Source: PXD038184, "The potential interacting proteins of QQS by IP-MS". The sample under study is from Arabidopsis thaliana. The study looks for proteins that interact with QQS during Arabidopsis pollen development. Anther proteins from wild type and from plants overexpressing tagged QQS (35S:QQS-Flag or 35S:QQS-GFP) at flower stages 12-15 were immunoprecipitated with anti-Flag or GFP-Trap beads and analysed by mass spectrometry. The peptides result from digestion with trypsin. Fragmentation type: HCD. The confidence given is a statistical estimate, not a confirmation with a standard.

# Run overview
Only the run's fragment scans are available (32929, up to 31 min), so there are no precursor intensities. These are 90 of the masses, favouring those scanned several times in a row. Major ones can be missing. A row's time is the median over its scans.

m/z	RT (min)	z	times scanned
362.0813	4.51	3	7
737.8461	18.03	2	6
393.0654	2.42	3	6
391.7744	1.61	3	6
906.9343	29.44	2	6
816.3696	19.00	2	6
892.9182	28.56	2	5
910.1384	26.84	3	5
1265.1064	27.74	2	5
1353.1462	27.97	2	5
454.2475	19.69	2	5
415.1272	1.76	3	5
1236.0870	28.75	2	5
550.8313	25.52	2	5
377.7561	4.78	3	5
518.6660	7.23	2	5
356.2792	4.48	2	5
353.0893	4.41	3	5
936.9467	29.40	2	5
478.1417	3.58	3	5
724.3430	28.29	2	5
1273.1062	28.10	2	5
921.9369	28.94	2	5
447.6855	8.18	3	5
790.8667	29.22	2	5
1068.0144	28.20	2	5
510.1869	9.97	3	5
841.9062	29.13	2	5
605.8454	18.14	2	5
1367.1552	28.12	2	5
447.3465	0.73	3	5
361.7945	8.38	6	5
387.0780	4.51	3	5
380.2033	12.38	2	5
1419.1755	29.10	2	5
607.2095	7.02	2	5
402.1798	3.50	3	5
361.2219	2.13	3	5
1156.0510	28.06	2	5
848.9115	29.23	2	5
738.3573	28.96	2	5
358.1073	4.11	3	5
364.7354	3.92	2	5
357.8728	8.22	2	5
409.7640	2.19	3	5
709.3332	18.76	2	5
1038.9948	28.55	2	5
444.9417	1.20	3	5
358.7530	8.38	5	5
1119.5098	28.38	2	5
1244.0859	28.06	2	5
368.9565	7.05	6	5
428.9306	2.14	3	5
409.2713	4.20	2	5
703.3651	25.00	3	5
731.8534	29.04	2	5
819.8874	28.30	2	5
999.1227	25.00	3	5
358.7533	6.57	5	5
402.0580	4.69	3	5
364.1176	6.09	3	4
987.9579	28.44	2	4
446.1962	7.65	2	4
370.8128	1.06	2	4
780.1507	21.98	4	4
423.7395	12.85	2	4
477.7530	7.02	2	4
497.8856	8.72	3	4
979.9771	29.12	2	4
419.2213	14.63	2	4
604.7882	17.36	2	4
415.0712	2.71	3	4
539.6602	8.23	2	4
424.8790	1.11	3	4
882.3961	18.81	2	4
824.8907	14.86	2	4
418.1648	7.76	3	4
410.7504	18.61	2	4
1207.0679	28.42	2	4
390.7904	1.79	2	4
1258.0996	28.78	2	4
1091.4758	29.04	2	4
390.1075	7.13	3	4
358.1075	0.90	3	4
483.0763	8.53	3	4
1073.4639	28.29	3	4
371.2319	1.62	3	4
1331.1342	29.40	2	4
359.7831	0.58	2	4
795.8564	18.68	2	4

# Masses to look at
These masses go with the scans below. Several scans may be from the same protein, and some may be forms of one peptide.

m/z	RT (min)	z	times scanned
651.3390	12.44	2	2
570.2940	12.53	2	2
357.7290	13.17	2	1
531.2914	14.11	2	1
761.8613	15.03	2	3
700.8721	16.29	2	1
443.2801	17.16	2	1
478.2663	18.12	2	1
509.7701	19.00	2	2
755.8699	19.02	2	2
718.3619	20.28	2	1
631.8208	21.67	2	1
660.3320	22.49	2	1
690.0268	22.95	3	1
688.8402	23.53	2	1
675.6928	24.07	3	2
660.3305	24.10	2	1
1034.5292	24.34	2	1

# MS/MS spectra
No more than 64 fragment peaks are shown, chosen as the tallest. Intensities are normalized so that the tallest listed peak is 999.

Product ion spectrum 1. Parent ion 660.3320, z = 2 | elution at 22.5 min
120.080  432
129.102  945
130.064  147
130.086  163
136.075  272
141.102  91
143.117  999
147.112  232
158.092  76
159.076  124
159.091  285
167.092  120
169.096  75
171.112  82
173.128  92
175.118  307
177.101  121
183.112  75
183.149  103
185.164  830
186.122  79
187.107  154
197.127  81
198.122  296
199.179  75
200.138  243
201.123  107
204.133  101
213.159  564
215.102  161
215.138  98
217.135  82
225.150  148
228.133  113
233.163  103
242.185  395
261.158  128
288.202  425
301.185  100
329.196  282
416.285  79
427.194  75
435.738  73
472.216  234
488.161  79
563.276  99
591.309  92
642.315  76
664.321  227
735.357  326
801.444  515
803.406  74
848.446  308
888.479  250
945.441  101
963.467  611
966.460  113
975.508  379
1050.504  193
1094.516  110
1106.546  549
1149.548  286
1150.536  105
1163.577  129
Annotation: 143.117 a1; 158.092 y1-NH3; 159.091 imm(W); 171.112 b1; 175.118 y1; 329.196 a2; 472.216 b3; 563.276 y5; 664.321 y6; 735.357 y7; 848.446 y8; 963.467 y9; 1149.548 y10
Best candidate: (+57.02)-LWDLATGETTR (confidence 0.90)
Source protein: Small ribosomal subunit protein RACK1x (RACK1C, Q9LV28)

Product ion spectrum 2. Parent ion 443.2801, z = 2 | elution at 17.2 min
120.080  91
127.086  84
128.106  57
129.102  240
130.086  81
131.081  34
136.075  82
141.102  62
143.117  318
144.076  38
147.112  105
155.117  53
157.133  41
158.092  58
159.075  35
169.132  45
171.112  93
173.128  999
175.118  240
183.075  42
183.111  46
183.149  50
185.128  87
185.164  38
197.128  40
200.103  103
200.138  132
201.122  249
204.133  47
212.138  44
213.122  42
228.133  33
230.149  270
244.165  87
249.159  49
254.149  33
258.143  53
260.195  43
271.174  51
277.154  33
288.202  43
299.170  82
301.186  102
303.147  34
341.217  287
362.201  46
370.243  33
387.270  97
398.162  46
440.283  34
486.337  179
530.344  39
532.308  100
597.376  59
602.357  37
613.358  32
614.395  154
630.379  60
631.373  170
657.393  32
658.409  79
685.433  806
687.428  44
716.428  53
Annotation: 143.117 internal VA-CO; 158.092 y1-NH3; 171.112 internal VA; 173.128 a2; 175.118 y1; 183.111 b2-H2O; 200.103 internal AQ; 200.138 internal QV-CO; 201.122 b2; 228.133 internal QV; 244.165 a3; 254.149 b3-H2O; 271.174 y2-NH3; 288.202 y2; 299.170 internal VAQ; 370.243 y3-NH3; 387.270 y3; 440.283 internal QVVL; 486.337 y4; 614.395 y5; 685.433 y6
Best candidate: TVAQVVLR (confidence 0.99)
Source protein: Putative NADPH dependent mannose 6-phosphate reductase (Q8LBG6)

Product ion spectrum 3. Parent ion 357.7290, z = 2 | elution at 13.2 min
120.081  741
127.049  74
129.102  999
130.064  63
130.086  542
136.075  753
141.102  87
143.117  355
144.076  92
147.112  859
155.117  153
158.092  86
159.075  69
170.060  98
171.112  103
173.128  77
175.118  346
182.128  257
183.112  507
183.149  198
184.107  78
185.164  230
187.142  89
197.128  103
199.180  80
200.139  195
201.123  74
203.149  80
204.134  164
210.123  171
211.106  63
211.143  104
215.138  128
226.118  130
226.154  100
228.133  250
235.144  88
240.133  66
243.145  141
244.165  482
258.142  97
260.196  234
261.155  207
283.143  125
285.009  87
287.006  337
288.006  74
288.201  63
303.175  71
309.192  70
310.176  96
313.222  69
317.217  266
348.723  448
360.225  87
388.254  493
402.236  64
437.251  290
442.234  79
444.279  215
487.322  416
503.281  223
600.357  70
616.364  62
Annotation: 129.102 y1-H2O; 130.086 y1-NH3; 147.112 y1; 200.139 a2; 210.123 b2-H2O; 211.106 b2-NH3; 228.133 b2; 244.165 y5^2; 260.196 y2; 309.192 b3-H2O; 310.176 b3-NH3; 317.217 y3; 348.723 precursor-H2O^2; 388.254 y4; 437.251 b5-H2O; 487.322 y5
Best candidate: QVVAGLK (confidence 0.85)
Source protein: Cysteine proteinase inhibitor 2 (CYS2, Q8L5T9)

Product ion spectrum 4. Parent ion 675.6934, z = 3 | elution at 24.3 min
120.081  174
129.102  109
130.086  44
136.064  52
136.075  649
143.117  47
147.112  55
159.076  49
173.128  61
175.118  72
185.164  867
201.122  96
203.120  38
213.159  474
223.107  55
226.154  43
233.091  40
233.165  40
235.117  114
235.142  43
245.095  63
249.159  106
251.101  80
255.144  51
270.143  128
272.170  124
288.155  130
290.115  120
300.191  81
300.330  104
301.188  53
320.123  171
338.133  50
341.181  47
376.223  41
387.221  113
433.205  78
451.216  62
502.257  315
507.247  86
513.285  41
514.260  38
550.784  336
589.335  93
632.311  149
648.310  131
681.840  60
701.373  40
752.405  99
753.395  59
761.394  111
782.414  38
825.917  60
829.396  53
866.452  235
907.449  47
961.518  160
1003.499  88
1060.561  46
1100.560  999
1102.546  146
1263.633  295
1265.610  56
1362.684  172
Annotation: none made
Best candidate: unidentified

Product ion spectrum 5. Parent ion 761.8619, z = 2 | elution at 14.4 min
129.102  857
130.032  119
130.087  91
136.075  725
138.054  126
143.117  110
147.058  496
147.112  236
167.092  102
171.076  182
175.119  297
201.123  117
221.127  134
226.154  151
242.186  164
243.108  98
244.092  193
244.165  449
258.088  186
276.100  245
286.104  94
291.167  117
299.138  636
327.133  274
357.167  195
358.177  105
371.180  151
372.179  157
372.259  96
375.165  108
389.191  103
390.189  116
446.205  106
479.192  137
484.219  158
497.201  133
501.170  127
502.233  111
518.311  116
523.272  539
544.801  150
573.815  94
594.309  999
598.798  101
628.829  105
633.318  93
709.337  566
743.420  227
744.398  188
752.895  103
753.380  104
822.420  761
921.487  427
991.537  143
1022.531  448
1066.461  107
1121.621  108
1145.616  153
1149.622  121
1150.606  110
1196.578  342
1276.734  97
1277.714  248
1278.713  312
Annotation: none made
Best candidate: no reliable match

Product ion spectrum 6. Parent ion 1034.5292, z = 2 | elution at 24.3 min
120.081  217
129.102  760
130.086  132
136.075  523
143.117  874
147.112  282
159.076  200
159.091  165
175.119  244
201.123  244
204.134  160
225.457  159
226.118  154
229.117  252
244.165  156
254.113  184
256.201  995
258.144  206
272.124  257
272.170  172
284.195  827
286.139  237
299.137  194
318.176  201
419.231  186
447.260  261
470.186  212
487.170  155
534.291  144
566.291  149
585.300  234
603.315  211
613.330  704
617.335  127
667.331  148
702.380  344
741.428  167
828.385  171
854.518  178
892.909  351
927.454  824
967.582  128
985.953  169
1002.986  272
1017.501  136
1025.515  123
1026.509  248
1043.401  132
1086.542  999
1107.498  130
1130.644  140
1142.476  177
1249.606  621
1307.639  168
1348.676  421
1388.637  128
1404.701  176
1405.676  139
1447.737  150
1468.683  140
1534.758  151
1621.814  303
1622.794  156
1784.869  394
Annotation: 120.081 imm(F); 136.075 imm(Y); 143.117 a1; 175.119 y1; 256.201 a2; 272.170 y2; 284.195 b2; 447.260 b3; 534.291 b4; 603.315 b5-H2O; 702.380 b6-H2O; 1025.515 precursor-H2O^2; 1086.542 y9; 1249.606 y10; 1348.676 y11; 1447.737 y12; 1534.758 y13; 1621.814 y14; 1784.869 y15
Best candidate: (+57.02)-ILYSSVVYPHNYGFVPR (confidence 0.30)
Source protein: Soluble inorganic pyrophosphatase 5 (PPA5, O82597) (or a close relative), if the peptide is right

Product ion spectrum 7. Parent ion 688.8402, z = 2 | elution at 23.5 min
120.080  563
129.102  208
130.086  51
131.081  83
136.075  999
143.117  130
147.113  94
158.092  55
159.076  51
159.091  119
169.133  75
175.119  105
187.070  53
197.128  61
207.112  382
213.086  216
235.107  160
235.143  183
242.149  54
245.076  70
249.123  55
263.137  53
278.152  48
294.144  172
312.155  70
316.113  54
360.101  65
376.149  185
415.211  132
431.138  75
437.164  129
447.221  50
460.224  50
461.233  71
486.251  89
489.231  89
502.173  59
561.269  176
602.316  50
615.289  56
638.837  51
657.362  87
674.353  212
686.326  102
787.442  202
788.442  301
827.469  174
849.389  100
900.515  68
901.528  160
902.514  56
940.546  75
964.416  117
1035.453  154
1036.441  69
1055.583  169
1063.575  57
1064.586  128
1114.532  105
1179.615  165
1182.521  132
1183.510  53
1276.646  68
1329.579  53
Annotation: none made
Best candidate: none found

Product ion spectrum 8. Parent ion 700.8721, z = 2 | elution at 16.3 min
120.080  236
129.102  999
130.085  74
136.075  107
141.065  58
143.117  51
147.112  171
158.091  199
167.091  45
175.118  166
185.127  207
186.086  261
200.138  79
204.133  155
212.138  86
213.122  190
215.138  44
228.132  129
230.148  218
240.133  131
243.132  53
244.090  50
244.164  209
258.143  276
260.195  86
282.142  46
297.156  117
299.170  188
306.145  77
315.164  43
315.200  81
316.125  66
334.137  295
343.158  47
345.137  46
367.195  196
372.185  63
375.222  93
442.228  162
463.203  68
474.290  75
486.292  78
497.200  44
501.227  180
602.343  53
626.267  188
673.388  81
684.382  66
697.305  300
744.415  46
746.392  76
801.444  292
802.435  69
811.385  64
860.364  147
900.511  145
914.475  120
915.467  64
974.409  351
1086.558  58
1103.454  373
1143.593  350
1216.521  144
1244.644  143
Annotation: 129.102 a1; 130.085 y1-NH3; 147.112 y1; 228.132 internal VGA; 230.148 a2; 240.133 b2-H2O; 244.090 internal GGE; 244.164 y2; 258.143 b2; 297.156 b3-H2O; 299.170 internal VGAA; 315.164 b3; 315.200 y3; 343.158 internal GGEV; 345.137 internal TGGE; 372.185 b4; 501.227 b5; 602.343 y6; 673.388 y7; 744.415 y8; 801.444 y9; 900.511 y10; 1086.558 y12; 1143.593 y13; 1244.644 y14
Best candidate: (+57.02)-VTGGEVGAASSLAPK (confidence 0.85)
Source protein: Large ribosomal subunit protein uL11z (RPL12A, P50883) (or a close relative)

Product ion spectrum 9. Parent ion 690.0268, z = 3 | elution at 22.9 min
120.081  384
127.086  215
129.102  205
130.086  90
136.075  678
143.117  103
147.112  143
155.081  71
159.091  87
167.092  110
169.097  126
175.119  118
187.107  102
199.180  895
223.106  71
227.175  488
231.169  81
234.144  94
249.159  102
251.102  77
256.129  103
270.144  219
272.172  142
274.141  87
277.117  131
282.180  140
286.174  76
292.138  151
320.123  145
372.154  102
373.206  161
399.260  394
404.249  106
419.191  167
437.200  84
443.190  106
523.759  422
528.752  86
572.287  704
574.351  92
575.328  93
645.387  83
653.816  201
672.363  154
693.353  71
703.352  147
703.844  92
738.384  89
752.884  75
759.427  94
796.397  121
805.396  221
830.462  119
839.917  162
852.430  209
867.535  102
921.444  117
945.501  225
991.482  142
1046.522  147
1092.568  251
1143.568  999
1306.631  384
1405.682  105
Annotation: 120.081 imm(F); 136.075 imm(Y); 169.097 internal SV-H2O; 175.119 y1; 187.107 internal SV; 199.180 a2; 223.106 internal YS-CO; 227.175 b2; 251.102 internal YS; 256.129 internal SSV-H2O; 272.172 y2; 274.141 internal SSV; 286.174 internal SVV; 292.138 internal PH(+57.02); 373.206 internal SSVV; 437.200 internal YSSV; 523.759 y8^2; 572.287 y9^2; 575.328 y5; 653.816 y10^2; 703.352 y11^2; 738.384 y6; 752.884 y12^2; 796.397 y13^2; 839.917 y14^2; 852.430 y7; 921.444 y15^2; 1046.522 y8; 1143.568 y9; 1306.631 y10; 1405.682 y11
Best candidate: ILYSSVVYPH(+57.02)NYGFVPR (confidence 0.90)
Source protein: Soluble inorganic pyrophosphatase 5 (PPA5, O82597) (or a close relative)

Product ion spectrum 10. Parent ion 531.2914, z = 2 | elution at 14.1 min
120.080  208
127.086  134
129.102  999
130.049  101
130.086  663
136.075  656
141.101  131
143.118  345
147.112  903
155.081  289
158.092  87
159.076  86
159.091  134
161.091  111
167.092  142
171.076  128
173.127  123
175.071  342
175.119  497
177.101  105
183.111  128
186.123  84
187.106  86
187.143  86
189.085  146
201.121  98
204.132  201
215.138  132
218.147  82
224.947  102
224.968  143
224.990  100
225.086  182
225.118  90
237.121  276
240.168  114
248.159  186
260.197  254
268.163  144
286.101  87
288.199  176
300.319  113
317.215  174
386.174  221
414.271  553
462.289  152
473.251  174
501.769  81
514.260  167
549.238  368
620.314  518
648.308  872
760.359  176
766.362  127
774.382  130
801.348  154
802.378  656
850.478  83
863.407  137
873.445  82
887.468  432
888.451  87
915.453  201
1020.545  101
Annotation: 127.086 internal PG-CO; 129.102 y1-H2O; 130.086 y1-NH3; 136.075 imm(Y); 147.112 y1; 155.081 internal PG; 260.197 y2; 268.163 internal PGL; 317.215 y3; 386.174 b3; 414.271 y4; 549.238 b4; 620.314 a5; 648.308 b5; 774.382 a7; 802.378 b7; 887.468 y8-H2O; 888.451 y8-NH3; 915.453 b8
Best candidate: RGD(+57.02)YVPGLK (confidence 0.40) or (+57.02)-RGDYVPGLK (confidence 0.25)
Source protein: Pyruvate dehydrogenase E1 component subunit alpha-1, mitochondrial (E1 ALPHA, P52901) (or a close relative), if the peptide is right

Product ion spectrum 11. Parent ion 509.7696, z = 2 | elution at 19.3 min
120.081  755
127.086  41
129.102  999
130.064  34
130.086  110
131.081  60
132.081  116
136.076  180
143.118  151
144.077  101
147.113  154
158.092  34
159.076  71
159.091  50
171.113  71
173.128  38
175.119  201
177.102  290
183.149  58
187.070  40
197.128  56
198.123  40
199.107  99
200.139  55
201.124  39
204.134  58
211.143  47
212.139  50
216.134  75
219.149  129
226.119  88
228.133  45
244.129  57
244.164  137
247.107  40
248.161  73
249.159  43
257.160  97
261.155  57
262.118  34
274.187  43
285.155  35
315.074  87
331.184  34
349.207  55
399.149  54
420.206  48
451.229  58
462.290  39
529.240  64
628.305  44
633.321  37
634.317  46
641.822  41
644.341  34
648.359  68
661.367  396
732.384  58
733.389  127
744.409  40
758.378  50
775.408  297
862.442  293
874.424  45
Annotation: 120.081 imm(F); 129.102 a1; 158.092 y1-NH3; 175.119 y1; 183.149 internal PL-CO; 211.143 internal PL; 216.134 a2; 226.119 b2-H2O; 244.129 b2; 331.184 y5^2; 451.229 y3; 644.341 y5-NH3; 661.367 y5; 758.378 y6-NH3; 775.408 y6; 862.442 y7
Best candidate: (+57.02)-VSNPLFER (confidence 0.85)
Source protein: Large ribosomal subunit protein eL8z (RPL7AA, P49692)

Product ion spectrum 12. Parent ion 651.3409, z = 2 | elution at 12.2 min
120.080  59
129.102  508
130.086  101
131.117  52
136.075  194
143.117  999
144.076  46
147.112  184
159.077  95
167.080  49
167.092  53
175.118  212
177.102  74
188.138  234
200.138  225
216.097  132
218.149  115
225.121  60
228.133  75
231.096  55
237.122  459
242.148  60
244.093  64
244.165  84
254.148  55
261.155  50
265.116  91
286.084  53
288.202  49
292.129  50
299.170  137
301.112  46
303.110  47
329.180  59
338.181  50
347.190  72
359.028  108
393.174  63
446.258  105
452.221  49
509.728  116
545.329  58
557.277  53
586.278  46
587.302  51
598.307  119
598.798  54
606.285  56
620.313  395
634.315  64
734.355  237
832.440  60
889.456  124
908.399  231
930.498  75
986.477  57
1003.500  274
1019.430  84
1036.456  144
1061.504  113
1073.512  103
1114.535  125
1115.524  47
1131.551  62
Annotation: 129.102 y1-H2O; 130.086 y1-NH3; 143.117 a1; 147.112 y1; 200.138 y2-H2O; 216.097 internal GGT; 218.149 y2; 299.170 b2; 329.180 y3-H2O; 347.190 y3; 446.258 y4; 452.221 b4-H2O; 545.329 y5; 557.277 y11-H2O^2; 832.440 y8; 889.456 y9; 986.477 y10-NH3; 1003.500 y10; 1114.535 y11-NH3; 1131.551 y11
Best candidate: (+57.02)-IQNGGTEVVEAK (confidence 0.90)
Source protein: Malate dehydrogenase 2, peroxisomal (PMDH2, Q9ZP05) (or a close relative)

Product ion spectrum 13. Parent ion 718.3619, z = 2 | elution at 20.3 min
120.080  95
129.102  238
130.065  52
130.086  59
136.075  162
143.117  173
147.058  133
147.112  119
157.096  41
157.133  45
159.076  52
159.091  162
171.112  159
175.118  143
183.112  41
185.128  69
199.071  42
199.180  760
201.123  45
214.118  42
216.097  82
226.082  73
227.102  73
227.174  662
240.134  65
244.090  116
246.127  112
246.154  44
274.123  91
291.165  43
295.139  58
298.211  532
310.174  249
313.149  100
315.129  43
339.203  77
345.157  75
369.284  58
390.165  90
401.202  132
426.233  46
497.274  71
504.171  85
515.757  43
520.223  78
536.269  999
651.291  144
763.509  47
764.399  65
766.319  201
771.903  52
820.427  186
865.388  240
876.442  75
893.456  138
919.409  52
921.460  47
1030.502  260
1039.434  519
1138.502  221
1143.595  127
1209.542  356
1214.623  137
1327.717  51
Annotation: 129.102 y1-H2O; 130.086 y1-NH3; 136.075 imm(Y); 143.117 internal AV-CO; 147.112 y1; 157.133 internal IA-CO; 171.112 internal AV; 185.128 internal IA; 199.180 a2; 227.102 internal PE; 227.174 b2; 298.211 b3; 310.174 y2; 345.157 internal AVC(+71.04); 390.165 internal PEY; 504.171 internal C(+71.04)VDD; 520.223 y8^2; 536.269 y4; 651.291 y5; 766.319 y6; 865.388 y7; 1039.434 y8; 1138.502 y9; 1209.542 y10
Best candidate: IIAVC(+71.04)VDDPEYK (confidence 0.90)
Source protein: Soluble inorganic pyrophosphatase 5 (PPA5, O82597) (or a close relative)

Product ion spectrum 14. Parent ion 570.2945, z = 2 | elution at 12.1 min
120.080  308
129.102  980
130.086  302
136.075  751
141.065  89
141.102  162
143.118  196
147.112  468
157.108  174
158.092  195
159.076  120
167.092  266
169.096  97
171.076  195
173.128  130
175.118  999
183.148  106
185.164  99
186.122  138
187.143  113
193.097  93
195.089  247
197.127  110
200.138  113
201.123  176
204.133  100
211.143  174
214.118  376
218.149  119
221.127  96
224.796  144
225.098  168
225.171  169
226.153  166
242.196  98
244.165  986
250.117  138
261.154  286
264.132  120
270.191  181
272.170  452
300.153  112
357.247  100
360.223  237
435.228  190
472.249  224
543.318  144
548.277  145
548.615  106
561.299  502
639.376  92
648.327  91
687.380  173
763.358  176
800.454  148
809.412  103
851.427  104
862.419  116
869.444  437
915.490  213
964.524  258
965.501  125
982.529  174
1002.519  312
Annotation: 157.108 y1-H2O; 158.092 y1-NH3; 175.118 y1; 225.098 b2; 687.380 y6; 800.454 y7; 915.490 y8; 1002.519 y9
Best candidate: HSDIGVEVQR (confidence 0.99)
Source protein: Protein IQ-DOMAIN 30 (IQD30, Q501D2)

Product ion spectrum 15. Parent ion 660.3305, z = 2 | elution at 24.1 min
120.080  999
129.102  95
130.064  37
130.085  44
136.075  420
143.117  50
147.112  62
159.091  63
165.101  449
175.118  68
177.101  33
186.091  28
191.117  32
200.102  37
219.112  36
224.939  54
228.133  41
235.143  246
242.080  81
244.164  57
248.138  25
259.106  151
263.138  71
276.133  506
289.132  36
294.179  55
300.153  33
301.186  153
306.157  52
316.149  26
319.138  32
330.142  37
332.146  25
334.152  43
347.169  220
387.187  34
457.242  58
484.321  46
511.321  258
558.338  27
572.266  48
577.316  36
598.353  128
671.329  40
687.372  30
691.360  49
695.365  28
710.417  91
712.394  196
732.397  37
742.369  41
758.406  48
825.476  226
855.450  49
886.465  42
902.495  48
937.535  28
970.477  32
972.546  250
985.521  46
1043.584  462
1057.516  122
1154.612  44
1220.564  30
Annotation: 120.080 imm(F); 129.102 y1-H2O; 130.085 y1-NH3; 136.075 imm(Y); 147.112 y1; 235.143 a2; 263.138 b2; 294.179 y2; 300.153 internal DLA; 316.149 internal SDL; 387.187 internal SDLA; 457.242 y3; 572.266 y4; 671.329 y5; 742.369 y6; 855.450 y7; 970.477 y8; 1057.516 y9; 1220.564 y10
Best candidate: VYSDLAVDYFK (confidence 0.99)
Source protein: PGR5-like protein 1A, chloroplastic (PGRL1A, Q8H112)

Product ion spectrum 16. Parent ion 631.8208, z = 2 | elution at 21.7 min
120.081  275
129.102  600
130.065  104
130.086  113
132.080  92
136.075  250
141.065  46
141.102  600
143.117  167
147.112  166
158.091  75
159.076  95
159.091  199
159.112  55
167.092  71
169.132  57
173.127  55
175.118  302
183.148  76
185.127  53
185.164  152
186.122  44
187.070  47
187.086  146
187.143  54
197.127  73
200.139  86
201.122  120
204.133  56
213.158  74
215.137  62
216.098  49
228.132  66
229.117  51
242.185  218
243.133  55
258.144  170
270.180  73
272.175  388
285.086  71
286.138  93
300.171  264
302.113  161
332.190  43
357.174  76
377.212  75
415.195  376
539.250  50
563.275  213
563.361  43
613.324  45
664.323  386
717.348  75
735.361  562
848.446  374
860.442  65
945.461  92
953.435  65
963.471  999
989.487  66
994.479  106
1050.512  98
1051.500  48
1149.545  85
Relative to scan 1, this peptide measures about 57.02 Da lighter. Shared peaks include that scan's y1, y5, y6, y7, y8, y9 and y10. Moved by the same mass: scan 1's b3 to 415.195.
Annotation: 141.065 internal TG-H2O; 158.091 y1-NH3; 159.076 internal TG; 159.091 imm(W); 175.118 y1; 185.127 internal LA; 187.070 internal GE; 201.122 internal DL-CO; 229.117 internal DL; 272.175 a2; 300.171 b2; 302.113 internal WD; 377.212 y3; 415.195 b3; 563.275 y5; 664.323 y6; 717.348 y7-H2O; 735.361 y7; 848.446 y8; 945.461 y9-H2O; 963.471 y9; 1149.545 y10
Best candidate: LWDLATGETTR (confidence 0.99)
Source protein: Small ribosomal subunit protein RACK1x (RACK1C, Q9LV28)

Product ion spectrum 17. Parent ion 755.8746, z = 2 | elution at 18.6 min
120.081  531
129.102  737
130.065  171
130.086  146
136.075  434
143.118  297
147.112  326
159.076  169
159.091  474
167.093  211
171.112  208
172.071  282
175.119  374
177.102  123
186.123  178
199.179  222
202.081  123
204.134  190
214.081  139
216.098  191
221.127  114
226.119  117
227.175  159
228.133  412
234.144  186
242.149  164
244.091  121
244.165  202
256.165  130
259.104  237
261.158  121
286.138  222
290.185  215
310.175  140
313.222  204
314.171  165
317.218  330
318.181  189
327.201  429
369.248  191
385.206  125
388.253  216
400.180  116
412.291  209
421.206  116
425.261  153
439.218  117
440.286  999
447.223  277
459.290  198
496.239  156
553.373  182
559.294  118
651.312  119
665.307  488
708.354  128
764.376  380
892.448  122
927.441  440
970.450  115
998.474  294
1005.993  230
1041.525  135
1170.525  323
Annotation: 129.102 y1-H2O; 130.086 y1-NH3; 136.075 imm(Y); 143.118 a2; 147.112 y1; 171.112 b2; 216.098 internal GSA; 228.133 b3; 234.144 y2; 400.180 internal GGLD(+57.02); 421.206 internal AYVS; 665.307 y7; 764.376 y8; 927.441 y9; 998.474 y10; 1170.525 y11
Best candidate: LGGLD(+57.02)AYVSGSAESK (confidence 0.90)
Source protein: Dienelactone hydrolase domain-containing protein (At3g23600, A0A654FBX6)

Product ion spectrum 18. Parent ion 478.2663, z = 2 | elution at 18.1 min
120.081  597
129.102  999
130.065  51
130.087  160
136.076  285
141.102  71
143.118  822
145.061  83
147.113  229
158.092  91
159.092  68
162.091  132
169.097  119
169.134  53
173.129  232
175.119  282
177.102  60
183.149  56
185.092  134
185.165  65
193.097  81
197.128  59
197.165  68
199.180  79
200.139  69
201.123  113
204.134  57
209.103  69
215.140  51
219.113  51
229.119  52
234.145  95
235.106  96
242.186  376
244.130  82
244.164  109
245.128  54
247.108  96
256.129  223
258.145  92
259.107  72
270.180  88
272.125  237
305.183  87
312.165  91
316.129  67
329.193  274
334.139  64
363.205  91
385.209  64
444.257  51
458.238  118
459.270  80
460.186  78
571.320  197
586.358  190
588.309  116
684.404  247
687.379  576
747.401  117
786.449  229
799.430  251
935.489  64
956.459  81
Annotation: 129.102 a1; 158.092 y1-NH3; 175.119 y1; 244.130 a2; 272.125 b2; 312.165 y3-NH3; 329.193 y3; 385.209 b3; 458.238 y4; 571.320 y5; 684.404 y6; 799.430 y7
Best candidate: (+57.02)-VDLIEPGR (confidence 0.85)
Source protein: hypothetical protein (At1g04290, A0A178W7W7)

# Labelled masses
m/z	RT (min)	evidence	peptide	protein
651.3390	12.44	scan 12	(+57.02)-IQNGGTEVVEAK	PMDH2 (or a close relative)
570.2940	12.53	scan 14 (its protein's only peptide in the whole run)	HSDIGVEVQR	IQD30 (rests on one peptide)
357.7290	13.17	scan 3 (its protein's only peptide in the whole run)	QVVAGLK	CYS2 (rests on one peptide)
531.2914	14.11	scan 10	RGD(+57.02)YVPGLK (only a guess)	E1 ALPHA (or a close relative), if the peptide is right
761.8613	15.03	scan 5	unknown	-
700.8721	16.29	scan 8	(+57.02)-VTGGEVGAASSLAPK	RPL12A (or a close relative)
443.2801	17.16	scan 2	TVAQVVLR	Putative NADPH dependent mannose 6-phosphate reductase (Q8LBG6)
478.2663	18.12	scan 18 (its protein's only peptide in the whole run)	(+57.02)-VDLIEPGR	hypothetical protein (A0A178W7W7) (rests on one peptide)
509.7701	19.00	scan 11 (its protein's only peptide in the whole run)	(+57.02)-VSNPLFER	RPL7AA (rests on one peptide)
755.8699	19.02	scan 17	LGGLD(+57.02)AYVSGSAESK	Dienelactone hydrolase domain-containing protein (A0A654FBX6)
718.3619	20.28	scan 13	IIAVC(+71.04)VDDPEYK	PPA5 (or a close relative)
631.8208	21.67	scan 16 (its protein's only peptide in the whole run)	LWDLATGETTR	RACK1C (rests on one peptide)
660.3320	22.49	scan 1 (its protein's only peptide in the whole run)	(+57.02)-LWDLATGETTR	RACK1C (rests on one peptide)
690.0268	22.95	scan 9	ILYSSVVYPH(+57.02)NYGFVPR	PPA5 (or a close relative)
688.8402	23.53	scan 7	unknown	-
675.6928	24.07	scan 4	unknown	-
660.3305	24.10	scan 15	VYSDLAVDYFK	PGRL1A
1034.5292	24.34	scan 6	(+57.02)-ILYSSVVYPHNYGFVPR (only a guess)	PPA5 (or a close relative), if the peptide is right

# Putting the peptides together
- Scans 9 and 13: 2 peptides of Soluble inorganic pyrophosphatase 5 (PPA5, O82597). These scans cover residues 81-97 and 142-153 of its 216 residues. Each could also come from a close relative. Scan 6 may belong here too.